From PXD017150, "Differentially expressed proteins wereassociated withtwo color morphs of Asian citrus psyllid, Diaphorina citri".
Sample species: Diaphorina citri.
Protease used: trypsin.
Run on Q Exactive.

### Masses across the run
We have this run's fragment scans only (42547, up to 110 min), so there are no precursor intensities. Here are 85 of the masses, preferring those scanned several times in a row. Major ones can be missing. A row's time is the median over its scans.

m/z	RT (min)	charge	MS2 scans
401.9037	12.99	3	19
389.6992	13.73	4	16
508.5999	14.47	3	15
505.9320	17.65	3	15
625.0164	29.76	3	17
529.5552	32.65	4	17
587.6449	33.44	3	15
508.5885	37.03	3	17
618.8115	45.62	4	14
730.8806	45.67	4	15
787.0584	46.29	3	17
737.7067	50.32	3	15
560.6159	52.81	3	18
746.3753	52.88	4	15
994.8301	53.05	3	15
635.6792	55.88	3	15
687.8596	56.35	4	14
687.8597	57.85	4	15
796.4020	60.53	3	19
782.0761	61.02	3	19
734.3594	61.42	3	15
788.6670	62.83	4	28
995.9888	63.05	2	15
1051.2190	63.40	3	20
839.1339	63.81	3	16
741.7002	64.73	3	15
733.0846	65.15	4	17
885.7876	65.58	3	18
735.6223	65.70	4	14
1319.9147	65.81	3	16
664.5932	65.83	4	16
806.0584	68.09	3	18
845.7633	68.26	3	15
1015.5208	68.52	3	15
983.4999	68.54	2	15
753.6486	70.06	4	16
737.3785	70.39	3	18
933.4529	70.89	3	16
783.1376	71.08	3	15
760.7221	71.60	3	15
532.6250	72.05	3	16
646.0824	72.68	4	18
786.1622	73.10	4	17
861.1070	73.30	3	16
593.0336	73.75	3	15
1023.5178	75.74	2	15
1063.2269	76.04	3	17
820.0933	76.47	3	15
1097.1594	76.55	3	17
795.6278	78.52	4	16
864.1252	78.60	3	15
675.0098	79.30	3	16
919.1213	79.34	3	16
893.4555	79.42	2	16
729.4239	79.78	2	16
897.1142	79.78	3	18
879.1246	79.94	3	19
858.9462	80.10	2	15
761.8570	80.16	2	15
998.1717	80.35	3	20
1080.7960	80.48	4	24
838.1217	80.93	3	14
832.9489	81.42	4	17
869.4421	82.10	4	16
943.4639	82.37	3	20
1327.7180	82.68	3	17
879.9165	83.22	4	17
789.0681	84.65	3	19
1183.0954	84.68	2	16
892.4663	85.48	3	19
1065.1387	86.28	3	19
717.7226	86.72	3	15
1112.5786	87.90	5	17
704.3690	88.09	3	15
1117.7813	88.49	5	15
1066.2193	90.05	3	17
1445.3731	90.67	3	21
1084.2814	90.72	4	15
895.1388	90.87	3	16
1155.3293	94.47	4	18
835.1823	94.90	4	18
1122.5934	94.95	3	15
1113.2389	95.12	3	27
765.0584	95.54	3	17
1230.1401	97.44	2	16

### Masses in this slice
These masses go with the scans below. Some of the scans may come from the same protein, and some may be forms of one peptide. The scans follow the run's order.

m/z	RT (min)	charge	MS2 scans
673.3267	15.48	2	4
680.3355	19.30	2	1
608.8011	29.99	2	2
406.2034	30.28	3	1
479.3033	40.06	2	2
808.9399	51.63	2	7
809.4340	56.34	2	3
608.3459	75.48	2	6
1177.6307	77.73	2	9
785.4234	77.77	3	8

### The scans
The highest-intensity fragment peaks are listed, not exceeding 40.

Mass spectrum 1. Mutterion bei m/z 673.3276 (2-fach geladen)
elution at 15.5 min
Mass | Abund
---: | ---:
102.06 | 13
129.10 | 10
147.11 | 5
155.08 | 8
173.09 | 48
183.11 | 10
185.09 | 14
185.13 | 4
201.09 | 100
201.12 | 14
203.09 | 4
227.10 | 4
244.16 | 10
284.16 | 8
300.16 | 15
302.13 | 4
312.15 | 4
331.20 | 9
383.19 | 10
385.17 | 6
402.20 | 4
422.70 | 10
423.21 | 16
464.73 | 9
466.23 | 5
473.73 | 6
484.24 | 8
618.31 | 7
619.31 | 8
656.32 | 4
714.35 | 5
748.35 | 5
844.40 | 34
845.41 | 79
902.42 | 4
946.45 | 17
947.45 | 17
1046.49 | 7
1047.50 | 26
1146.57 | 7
ID: AEVTTPEGTESPK
P(correct): 0.99
Protein: ATP synthase subunit gamma (LOC103510009, A0A1S4ECU0)
Identified fragments: {"E immonium": 102.06, "y1-H2O": 129.10, "y1": 147.11, "a2": 173.09, "int VT-H2O": 183.11, "int SP": 185.09, "b2": 201.09, "int VT": 201.12, "int PE": 227.10, "y2": 244.16, "b3": 300.16, "y3": 331.20, "b4-H2O": 383.19, "int TPEG": 385.17, "y8 2+": 422.70, "b5-H2O": 484.24, "y6": 618.31, "y8": 844.40, "y10": 1046.49}

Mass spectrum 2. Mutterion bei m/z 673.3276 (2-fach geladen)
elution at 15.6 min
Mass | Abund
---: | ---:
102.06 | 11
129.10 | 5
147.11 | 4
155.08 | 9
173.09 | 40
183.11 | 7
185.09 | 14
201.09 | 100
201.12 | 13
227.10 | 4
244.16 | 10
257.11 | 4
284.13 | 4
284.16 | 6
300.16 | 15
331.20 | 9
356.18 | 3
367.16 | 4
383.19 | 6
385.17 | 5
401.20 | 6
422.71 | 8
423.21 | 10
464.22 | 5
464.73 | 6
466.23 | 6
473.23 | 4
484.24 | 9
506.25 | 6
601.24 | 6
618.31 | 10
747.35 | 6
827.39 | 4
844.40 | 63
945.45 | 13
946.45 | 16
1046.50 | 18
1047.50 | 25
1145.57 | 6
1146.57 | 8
Same precursor as scan 1 and at about the same time. The peaks in common include that scan's b3, y1, y2, y3, y6, y8, y8 2+ and y10.
ID: AEVTTPEGTESPK
P(correct): 0.99
Protein: ATP synthase subunit gamma (LOC103510009, A0A1S4ECU0)
Identified fragments: {"E immonium": 102.06, "y1-H2O": 129.10, "y1": 147.11, "a2": 173.09, "int VT-H2O": 183.11, "int SP": 185.09, "b2": 201.09, "int VT": 201.12, "int PE": 227.10, "y2": 244.16, "int PEG": 284.13, "b3": 300.16, "y3": 331.20, "b4-H2O": 383.19, "int TPEG": 385.17, "b4": 401.20, "y8 2+": 422.71, "y9-H2O 2+": 464.22, "y9 2+": 473.23, "b5-H2O": 484.24, "y6": 618.31, "y7": 747.35, "y8": 844.40, "y9": 945.45, "y10": 1046.50, "y11": 1145.57}

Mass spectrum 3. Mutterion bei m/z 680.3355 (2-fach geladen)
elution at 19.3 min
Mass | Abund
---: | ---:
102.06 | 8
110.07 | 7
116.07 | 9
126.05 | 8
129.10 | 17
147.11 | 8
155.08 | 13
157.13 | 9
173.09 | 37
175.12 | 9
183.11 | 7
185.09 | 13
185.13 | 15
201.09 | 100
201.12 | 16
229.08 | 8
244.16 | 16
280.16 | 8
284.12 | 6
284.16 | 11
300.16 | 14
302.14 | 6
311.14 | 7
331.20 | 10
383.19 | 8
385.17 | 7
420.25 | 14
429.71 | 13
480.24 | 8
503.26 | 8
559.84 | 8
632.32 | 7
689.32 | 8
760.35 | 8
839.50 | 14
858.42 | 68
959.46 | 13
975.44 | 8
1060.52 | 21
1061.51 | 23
Compared with scan 1, this peptide measures about 14.02 Da heavier. Recurring here: scan 1's b2, b3, y1, y2 and y3. Moved by the same mass, divided by the ion's charge: that scan's y6 to 632.32, y8 to 858.42, y8 2+ to 429.71, y10 to 1060.52.
ID: AEVTTPEGTE(me)SPK
P(correct): 0.80
Also possible: other, 0.20
Protein: ATP synthase subunit gamma (LOC103510009, A0A1S4ECU0), if the peptide is right
Identified fragments: {"E immonium": 102.06, "y1-H2O": 129.10, "y1": 147.11, "a2": 173.09, "int VT-H2O": 183.11, "int SP": 185.09, "b2": 201.09, "int VT": 201.12, "y2": 244.16, "int PEG": 284.12, "b3": 300.16, "int GTE(me)": 302.14, "y3": 331.20, "b4-H2O": 383.19, "int TPEG": 385.17, "y8 2+": 429.71, "y9 2+": 480.24, "y6": 632.32, "y8": 858.42, "y9": 959.46, "y10": 1060.52}

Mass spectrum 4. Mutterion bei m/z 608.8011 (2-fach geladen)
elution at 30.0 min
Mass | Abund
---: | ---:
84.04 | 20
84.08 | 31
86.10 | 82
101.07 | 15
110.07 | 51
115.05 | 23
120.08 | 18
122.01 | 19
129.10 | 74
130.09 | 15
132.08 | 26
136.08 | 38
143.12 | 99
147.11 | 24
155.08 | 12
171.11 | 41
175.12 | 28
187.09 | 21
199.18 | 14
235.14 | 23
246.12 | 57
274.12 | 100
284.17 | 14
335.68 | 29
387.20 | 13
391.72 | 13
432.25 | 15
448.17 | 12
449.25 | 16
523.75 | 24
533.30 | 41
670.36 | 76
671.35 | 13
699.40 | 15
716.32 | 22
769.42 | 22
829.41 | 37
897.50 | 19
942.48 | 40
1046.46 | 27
ID: GLC(mmts)GAVHTSVAR
P(correct): 0.99
Protein: ATP synthase subunit gamma (LOC103510009, A0A1S4ECU0)
Identified fragments: {"L/I immonium": 86.10, "H immonium": 110.07, "a2": 143.12, "b2": 171.11, "y1": 175.12, "y6 2+": 335.68, "y4": 432.25, "b5": 448.17, "y9 2+": 449.25, "y10 2+": 523.75, "y5": 533.30, "y6": 670.36, "y7": 769.42, "y9": 897.50}

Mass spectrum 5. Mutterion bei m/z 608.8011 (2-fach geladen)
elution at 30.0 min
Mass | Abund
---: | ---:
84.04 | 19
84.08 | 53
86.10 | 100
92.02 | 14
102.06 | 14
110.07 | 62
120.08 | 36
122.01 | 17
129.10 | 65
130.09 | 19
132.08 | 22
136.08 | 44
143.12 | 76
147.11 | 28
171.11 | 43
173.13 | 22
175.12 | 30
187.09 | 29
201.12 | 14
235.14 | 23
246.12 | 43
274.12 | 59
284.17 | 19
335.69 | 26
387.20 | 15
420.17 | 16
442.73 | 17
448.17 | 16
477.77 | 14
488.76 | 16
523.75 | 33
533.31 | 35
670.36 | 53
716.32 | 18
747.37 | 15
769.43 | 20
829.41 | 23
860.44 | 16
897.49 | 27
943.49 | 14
The same precursor as scan 4 and at about the same time. Shared peaks include scan 4's b5, y1, y5, y6, y6 2+, y7, y9 and y10 2+.
ID: GLC(mmts)GAVHTSVAR
P(correct): 0.99
Protein: ATP synthase subunit gamma (LOC103510009, A0A1S4ECU0)
Identified fragments: {"L/I immonium": 86.10, "H immonium": 110.07, "a2": 143.12, "b2": 171.11, "y1": 175.12, "y6 2+": 335.69, "a5": 420.17, "b5": 448.17, "y10 2+": 523.75, "y5": 533.31, "y6": 670.36, "y7": 769.43, "y9": 897.49}

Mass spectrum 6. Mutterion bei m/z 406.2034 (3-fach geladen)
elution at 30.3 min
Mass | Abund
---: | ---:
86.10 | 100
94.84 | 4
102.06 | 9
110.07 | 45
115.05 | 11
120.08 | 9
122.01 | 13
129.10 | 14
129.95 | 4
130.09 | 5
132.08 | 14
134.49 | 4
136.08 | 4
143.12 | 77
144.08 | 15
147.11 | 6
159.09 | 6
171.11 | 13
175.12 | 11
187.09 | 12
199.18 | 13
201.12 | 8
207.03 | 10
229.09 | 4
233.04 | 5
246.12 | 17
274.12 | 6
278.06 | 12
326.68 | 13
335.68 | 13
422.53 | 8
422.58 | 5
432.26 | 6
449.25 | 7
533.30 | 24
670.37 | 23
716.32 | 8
The same neutral mass as scan 4, in a different charge state and at about the same time. The peaks in common include that scan's b2, y1, y4, y5, y6, y6 2+ and y9 2+.
ID: GLC(mmts)GAVHTSVAR
P(correct): 0.99
Protein: ATP synthase subunit gamma (LOC103510009, A0A1S4ECU0)
Identified fragments: {"L/I immonium": 86.10, "H immonium": 110.07, "a2": 143.12, "b2": 171.11, "y1": 175.12, "int C(mmts)G": 207.03, "int C(mmts)GA": 278.06, "y6-H2O 2+": 326.68, "y6 2+": 335.68, "y4": 432.26, "y9 2+": 449.25, "y5": 533.30, "y6": 670.37}

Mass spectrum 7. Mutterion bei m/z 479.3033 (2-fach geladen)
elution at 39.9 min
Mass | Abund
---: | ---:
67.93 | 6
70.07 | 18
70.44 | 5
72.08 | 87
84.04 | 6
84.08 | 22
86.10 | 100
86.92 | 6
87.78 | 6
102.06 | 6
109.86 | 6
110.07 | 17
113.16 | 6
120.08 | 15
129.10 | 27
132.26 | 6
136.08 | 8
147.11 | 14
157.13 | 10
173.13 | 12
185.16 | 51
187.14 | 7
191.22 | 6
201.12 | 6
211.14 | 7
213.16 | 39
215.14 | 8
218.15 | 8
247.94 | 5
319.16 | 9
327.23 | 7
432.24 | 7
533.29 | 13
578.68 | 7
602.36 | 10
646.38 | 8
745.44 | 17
ID: VLVITIGDK
P(correct): 0.99
Protein: ATP synthase subunit gamma (LOC103510009, A0A1S4ECU0)
Identified fragments: {"V immonium": 72.08, "K-NH3 immonium": 84.08, "L/I immonium": 86.10, "y1-H2O": 129.10, "y1": 147.11, "a2": 185.16, "int IT-CO": 187.14, "b2": 213.16, "int IT": 215.14, "y3": 319.16, "y4": 432.24, "y5": 533.29, "y6": 646.38, "y7": 745.44}

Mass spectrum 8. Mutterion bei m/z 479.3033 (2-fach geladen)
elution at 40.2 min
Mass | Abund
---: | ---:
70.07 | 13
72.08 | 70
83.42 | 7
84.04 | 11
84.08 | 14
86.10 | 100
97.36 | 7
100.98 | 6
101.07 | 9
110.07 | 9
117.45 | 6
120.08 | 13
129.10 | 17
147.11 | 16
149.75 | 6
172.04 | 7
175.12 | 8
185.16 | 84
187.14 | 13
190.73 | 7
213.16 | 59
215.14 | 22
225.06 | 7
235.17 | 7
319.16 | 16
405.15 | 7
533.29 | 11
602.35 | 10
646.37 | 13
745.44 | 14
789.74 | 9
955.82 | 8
The same precursor as scan 7 and at about the same time. Shared peaks include scan 7's b2, y1, y3, y5, y6 and y7.
ID: VLVITIGDK
P(correct): 0.99
Protein: ATP synthase subunit gamma (LOC103510009, A0A1S4ECU0)
Identified fragments: {"V immonium": 72.08, "K-NH3 immonium": 84.08, "L/I immonium": 86.10, "y1-H2O": 129.10, "y1": 147.11, "a2": 185.16, "int IT-CO": 187.14, "b2": 213.16, "int IT": 215.14, "y3": 319.16, "y5": 533.29, "y6": 646.37, "y7": 745.44}

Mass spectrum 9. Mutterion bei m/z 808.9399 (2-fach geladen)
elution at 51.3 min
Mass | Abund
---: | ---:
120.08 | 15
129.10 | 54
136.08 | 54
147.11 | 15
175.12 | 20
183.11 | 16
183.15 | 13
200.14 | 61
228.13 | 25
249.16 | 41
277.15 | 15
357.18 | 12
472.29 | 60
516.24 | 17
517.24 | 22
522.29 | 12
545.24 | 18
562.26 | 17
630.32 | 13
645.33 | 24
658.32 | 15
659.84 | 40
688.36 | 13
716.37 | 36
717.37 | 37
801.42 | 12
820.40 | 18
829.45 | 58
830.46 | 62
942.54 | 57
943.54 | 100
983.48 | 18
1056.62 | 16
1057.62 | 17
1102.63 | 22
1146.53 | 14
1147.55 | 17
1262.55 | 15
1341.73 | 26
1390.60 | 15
ID: LYGNNIILAANEVGR
P(correct): 0.99
Protein: ATP synthase subunit gamma (LOC103510009, A0A1S4ECU0)
Identified fragments: {"Y immonium": 136.08, "y1": 175.12, "a2": 249.16, "b2": 277.15, "b5-NH3": 545.24, "b5": 562.26, "y6": 645.33, "b6-NH3": 658.32, "y7": 716.37, "y8": 829.45, "y8 M+1": 830.46, "y9": 942.54}

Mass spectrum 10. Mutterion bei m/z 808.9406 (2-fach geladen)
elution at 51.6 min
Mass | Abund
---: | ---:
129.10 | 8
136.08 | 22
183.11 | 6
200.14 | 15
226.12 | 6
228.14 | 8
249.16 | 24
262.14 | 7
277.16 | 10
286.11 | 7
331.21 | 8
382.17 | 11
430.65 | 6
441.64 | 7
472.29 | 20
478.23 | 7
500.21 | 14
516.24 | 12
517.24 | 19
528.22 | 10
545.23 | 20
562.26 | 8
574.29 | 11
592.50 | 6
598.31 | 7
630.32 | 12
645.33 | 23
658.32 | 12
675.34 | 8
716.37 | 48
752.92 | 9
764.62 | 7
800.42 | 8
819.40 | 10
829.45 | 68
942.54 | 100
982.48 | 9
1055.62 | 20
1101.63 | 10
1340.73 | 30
The same precursor as scan 9 and at about the same time. The peaks in common include that scan's b2, b5, y6, y7, y8 and y9.
ID: LYGNNIILAANEVGR
P(correct): 0.99
Protein: ATP synthase subunit gamma (LOC103510009, A0A1S4ECU0)
Identified fragments: {"Y immonium": 136.08, "int NI-CO": 200.14, "int NI": 228.14, "a2": 249.16, "b2": 277.16, "int GNN": 286.11, "y3": 331.21, "b5-NH3": 545.23, "b5": 562.26, "y5": 574.29, "y6": 645.33, "b6-NH3": 658.32, "b6": 675.34, "y7": 716.37, "p-NH3 2+": 800.42, "y8": 829.45, "y9": 942.54, "y10": 1055.62, "y13": 1340.73}

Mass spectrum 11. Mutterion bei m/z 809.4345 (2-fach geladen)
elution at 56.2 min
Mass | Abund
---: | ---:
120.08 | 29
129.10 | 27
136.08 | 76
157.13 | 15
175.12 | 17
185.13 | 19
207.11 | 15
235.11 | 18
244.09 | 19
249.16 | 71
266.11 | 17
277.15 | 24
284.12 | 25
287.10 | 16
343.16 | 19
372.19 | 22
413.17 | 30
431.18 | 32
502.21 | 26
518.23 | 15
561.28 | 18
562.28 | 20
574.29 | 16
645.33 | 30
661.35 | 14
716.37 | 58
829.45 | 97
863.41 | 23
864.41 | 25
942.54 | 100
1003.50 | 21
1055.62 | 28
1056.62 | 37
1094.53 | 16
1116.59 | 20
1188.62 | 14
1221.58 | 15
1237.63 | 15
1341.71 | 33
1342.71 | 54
Relative to scan 10, the neutral mass is about 0.99 Da heavier. The peaks in common include scan 10's b2, y5, y6, y7, y8, y9 and y10. Moved by the same mass: scan 10's y13 to 1341.71.
ID: LYGN(deam)NIILAANEVGR
P(correct): 0.65
Also possible: LYGNN(deam)IILAANEVGR, 0.35
Protein: ATP synthase subunit gamma (LOC103510009, A0A1S4ECU0)
Identified fragments for the leading candidate: {"Y immonium": 136.08, "int LA-CO": 157.13, "y1": 175.12, "int LA": 185.13, "int NE": 244.09, "a2": 249.16, "b2": 277.15, "int GN(deam)N": 287.10, "int N(deam)NI": 343.16, "y5": 574.29, "y6": 645.33, "y7": 716.37, "y8": 829.45, "y9": 942.54, "y10": 1055.62, "y10 M+1": 1056.62, "y13": 1341.71, "y13 M+1": 1342.71}

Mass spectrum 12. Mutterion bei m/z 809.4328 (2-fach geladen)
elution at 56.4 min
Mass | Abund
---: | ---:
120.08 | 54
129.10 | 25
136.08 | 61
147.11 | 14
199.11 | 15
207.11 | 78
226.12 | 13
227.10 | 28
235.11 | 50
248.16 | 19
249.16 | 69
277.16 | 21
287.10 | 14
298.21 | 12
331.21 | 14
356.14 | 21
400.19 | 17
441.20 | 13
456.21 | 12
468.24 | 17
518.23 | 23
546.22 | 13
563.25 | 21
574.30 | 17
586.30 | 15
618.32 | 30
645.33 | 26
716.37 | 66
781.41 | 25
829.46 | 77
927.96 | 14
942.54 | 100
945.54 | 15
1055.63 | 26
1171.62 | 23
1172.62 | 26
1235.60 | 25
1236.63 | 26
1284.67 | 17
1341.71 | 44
Against scan 10, the neutral mass is about 0.98 Da heavier. Recurring here: that scan's b2, y3, y5, y6, y7, y8, y9 and y10. Shifted by that mass: scan 10's b5 to 563.25, y13 to 1341.71.
ID: LYGN(deam)NIILAANEVGR
P(correct): 0.60
Also possible: LYGNN(deam)IILAANEVGR, 0.40
Protein: ATP synthase subunit gamma (LOC103510009, A0A1S4ECU0)
Identified fragments for the leading candidate: {"Y immonium": 136.08, "a2": 249.16, "b2": 277.16, "int GN(deam)N": 287.10, "int ILA": 298.21, "y3": 331.21, "int GN(deam)NI": 400.19, "b5-NH3": 546.22, "b5": 563.25, "y5": 574.30, "y6": 645.33, "y7": 716.37, "y8": 829.46, "y9": 942.54, "y10": 1055.63, "y13": 1341.71}

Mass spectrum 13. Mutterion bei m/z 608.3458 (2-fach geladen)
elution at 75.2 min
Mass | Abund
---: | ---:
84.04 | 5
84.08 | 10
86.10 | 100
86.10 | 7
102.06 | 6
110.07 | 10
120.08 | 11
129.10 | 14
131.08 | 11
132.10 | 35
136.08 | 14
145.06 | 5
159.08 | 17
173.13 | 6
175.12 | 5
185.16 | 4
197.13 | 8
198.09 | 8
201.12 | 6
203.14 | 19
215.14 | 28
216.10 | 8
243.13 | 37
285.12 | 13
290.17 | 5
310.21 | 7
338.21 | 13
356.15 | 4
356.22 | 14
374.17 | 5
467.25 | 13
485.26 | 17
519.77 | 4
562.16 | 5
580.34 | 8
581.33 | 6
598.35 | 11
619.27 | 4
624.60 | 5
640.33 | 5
ID: ELIEIISGASAL
P(correct): 0.99
Protein: ATP synthase subunit gamma (LOC103510009, A0A1S4ECU0)
Identified fragments: {"E-H2O immonium": 84.04, "L/I immonium": 86.10, "a1": 102.06, "int AS-CO": 131.08, "y1": 132.10, "int SG": 145.06, "int AS": 159.08, "int IS-CO": 173.13, "int SGA-H2O": 198.09, "int IS": 201.12, "y2": 203.14, "a2": 215.14, "int SGA": 216.10, "b2": 243.13, "y3": 290.17, "b3-H2O": 338.21, "b3": 356.22, "b4-H2O": 467.25, "b4": 485.26, "b5-H2O": 580.34, "b5": 598.35}

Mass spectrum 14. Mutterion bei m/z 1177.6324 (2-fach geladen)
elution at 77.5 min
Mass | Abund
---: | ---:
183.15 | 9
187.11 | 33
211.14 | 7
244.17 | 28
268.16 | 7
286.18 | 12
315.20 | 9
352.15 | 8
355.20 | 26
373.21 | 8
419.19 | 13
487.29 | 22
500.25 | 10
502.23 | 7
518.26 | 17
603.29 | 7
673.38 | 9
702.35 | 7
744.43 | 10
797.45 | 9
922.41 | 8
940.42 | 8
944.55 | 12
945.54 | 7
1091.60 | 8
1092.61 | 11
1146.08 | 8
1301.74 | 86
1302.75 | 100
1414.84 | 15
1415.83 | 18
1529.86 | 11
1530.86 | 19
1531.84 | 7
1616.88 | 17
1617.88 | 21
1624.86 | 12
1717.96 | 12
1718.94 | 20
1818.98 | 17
ID: SVVSYTTSDLPIFSLASVTAAPK
P(correct): 0.99
Protein: ATP synthase subunit gamma (LOC103510009, A0A1S4ECU0)
Identified fragments: {"int LP-CO": 183.15, "b2": 187.11, "int LP": 211.14, "y2": 244.17, "b3-H2O": 268.16, "b3": 286.18, "y3": 315.20, "int SYT": 352.15, "b4-H2O": 355.20, "b4": 373.21, "y5": 487.29, "b5-H2O": 518.26, "y7": 673.38, "y8": 744.43, "b9-H2O": 922.41, "b9": 940.42, "y10": 944.55, "y11": 1091.60, "y11 M+1": 1092.61, "y13": 1301.74, "y13 M+1": 1302.75, "y14": 1414.84, "y14 M+1": 1415.83, "y15": 1529.86, "y15 M+1": 1530.86, "y16": 1616.88, "y16 M+1": 1617.88, "y17": 1717.96, "y18": 1818.98}

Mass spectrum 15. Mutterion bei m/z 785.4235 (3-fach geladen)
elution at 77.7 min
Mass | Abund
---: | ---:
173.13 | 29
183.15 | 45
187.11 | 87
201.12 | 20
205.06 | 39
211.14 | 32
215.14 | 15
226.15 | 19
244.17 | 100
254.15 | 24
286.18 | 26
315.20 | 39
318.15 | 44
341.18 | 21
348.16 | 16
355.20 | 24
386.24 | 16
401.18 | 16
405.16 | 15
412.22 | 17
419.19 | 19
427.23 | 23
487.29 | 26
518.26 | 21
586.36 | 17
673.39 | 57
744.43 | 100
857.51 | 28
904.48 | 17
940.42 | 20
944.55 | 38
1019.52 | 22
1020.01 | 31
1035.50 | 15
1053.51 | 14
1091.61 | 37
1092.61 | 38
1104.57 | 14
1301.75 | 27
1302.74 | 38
The same neutral mass as scan 14, at another charge and at about the same time. Recurring here: that scan's y2, y3, y5, y7, y8, y10, y11 and y13.
ID: SVVSYTTSDLPIFSLASVTAAPK
P(correct): 0.99
Protein: ATP synthase subunit gamma (LOC103510009, A0A1S4ECU0)
Identified fragments: {"int SL-CO": 173.13, "int LP-CO": 183.15, "b2": 187.11, "int SL": 201.12, "int LP": 211.14, "y2-H2O": 226.15, "y2": 244.17, "b3": 286.18, "y3": 315.20, "int TAAP": 341.18, "b4-H2O": 355.20, "y4": 386.24, "int TTSD": 405.16, "y5": 487.29, "b5-H2O": 518.26, "y6": 586.36, "y7": 673.39, "y8": 744.43, "y9": 857.51, "b9": 940.42, "y10": 944.55, "b10-H2O": 1035.50, "b10": 1053.51, "y11": 1091.61, "y11 M+1": 1092.61, "y13": 1301.75, "y13 M+1": 1302.74}

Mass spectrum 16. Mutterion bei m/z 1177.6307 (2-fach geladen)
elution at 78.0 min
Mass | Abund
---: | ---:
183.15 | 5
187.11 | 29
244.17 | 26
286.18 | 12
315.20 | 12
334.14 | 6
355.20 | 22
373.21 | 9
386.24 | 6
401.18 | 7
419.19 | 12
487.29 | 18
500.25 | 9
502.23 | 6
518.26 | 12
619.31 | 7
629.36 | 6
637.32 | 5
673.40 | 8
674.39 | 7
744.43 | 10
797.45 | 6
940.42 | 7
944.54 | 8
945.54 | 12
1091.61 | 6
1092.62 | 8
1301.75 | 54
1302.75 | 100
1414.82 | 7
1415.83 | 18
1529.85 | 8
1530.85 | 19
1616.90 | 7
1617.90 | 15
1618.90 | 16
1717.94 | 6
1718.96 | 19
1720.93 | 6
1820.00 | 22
The same neutral mass as scan 15, in a different charge state and at about the same time. Shared peaks include that scan's y2, y3, y4, y5, y8, y10, y11 and y13.
ID: SVVSYTTSDLPIFSLASVTAAPK
P(correct): 0.99
Protein: ATP synthase subunit gamma (LOC103510009, A0A1S4ECU0)
Identified fragments: {"b2": 187.11, "y2": 244.17, "b3": 286.18, "y3": 315.20, "b4-H2O": 355.20, "b4": 373.21, "y4": 386.24, "y5": 487.29, "b5-H2O": 518.26, "b6-H2O": 619.31, "int PIFSLA": 629.36, "b6": 637.32, "y8": 744.43, "b9": 940.42, "y10": 944.54, "y11": 1091.61, "y11 M+1": 1092.62, "y13": 1301.75, "y14": 1414.82, "y15": 1529.85, "y16": 1616.90, "y17": 1717.94}

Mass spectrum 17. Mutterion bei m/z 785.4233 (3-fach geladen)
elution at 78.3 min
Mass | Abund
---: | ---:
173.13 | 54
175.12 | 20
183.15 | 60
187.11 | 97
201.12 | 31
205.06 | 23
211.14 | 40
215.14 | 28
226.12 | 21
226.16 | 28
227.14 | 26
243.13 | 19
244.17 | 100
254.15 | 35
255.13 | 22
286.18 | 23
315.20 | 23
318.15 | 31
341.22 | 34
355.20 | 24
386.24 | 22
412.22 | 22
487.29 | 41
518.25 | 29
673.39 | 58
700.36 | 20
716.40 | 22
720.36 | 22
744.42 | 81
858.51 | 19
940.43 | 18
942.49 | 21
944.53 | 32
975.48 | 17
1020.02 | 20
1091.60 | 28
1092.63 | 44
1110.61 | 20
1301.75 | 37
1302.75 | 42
Same precursor as scan 15. The peaks in common include that scan's y3, y4, y5, y7, y8, y10, y11 and y13.
ID: SVVSYTTSDLPIFSLASVTAAPK
P(correct): 0.99
Protein: ATP synthase subunit gamma (LOC103510009, A0A1S4ECU0)
Identified fragments: {"int SL-CO": 173.13, "int LP-CO": 183.15, "b2": 187.11, "int SL": 201.12, "int LP": 211.14, "y2-H2O": 226.16, "y2-NH3": 227.14, "y2": 244.17, "b3": 286.18, "y3": 315.20, "b4-H2O": 355.20, "y4": 386.24, "y5": 487.29, "b5-H2O": 518.25, "y7": 673.39, "b7-H2O": 720.36, "y8": 744.42, "b9": 940.43, "y10": 944.53, "y11": 1091.60, "y13": 1301.75, "y13 M+1": 1302.75}

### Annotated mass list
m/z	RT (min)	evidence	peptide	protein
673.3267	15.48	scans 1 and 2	AEVTTPEGTESPK	ATP synthase subunit gamma (A0A1S4ECU0)
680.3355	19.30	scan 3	AEVTTPEGTE(me)SPK (uncertain)	ATP synthase subunit gamma (A0A1S4ECU0), if the peptide is right
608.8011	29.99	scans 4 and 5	GLC(mmts)GAVHTSVAR	ATP synthase subunit gamma (A0A1S4ECU0)
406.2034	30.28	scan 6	GLC(mmts)GAVHTSVAR	ATP synthase subunit gamma (A0A1S4ECU0)
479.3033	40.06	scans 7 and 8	VLVITIGDK	ATP synthase subunit gamma (A0A1S4ECU0)
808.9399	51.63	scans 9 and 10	LYGNNIILAANEVGR	ATP synthase subunit gamma (A0A1S4ECU0)
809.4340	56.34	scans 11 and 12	LYGN(deam)NIILAANEVGR (site uncertain)	ATP synthase subunit gamma (A0A1S4ECU0)
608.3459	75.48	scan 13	ELIEIISGASAL	ATP synthase subunit gamma (A0A1S4ECU0)
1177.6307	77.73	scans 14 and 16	SVVSYTTSDLPIFSLASVTAAPK	ATP synthase subunit gamma (A0A1S4ECU0)
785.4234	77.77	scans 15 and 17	SVVSYTTSDLPIFSLASVTAAPK	ATP synthase subunit gamma (A0A1S4ECU0)

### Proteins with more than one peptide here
- Scans 1, 2, 4, 5, 6, 7, 8, 9, 10, 11, 12, 13, 14, 15, 16 and 17: 6 peptides of ATP synthase subunit gamma (LOC103510009, A0A1S4ECU0). These scans cover residues 75-87, 98-109, 122-130, 138-152, 184-206 and 278-289 of its 289 residues. Scan 3 may belong here too.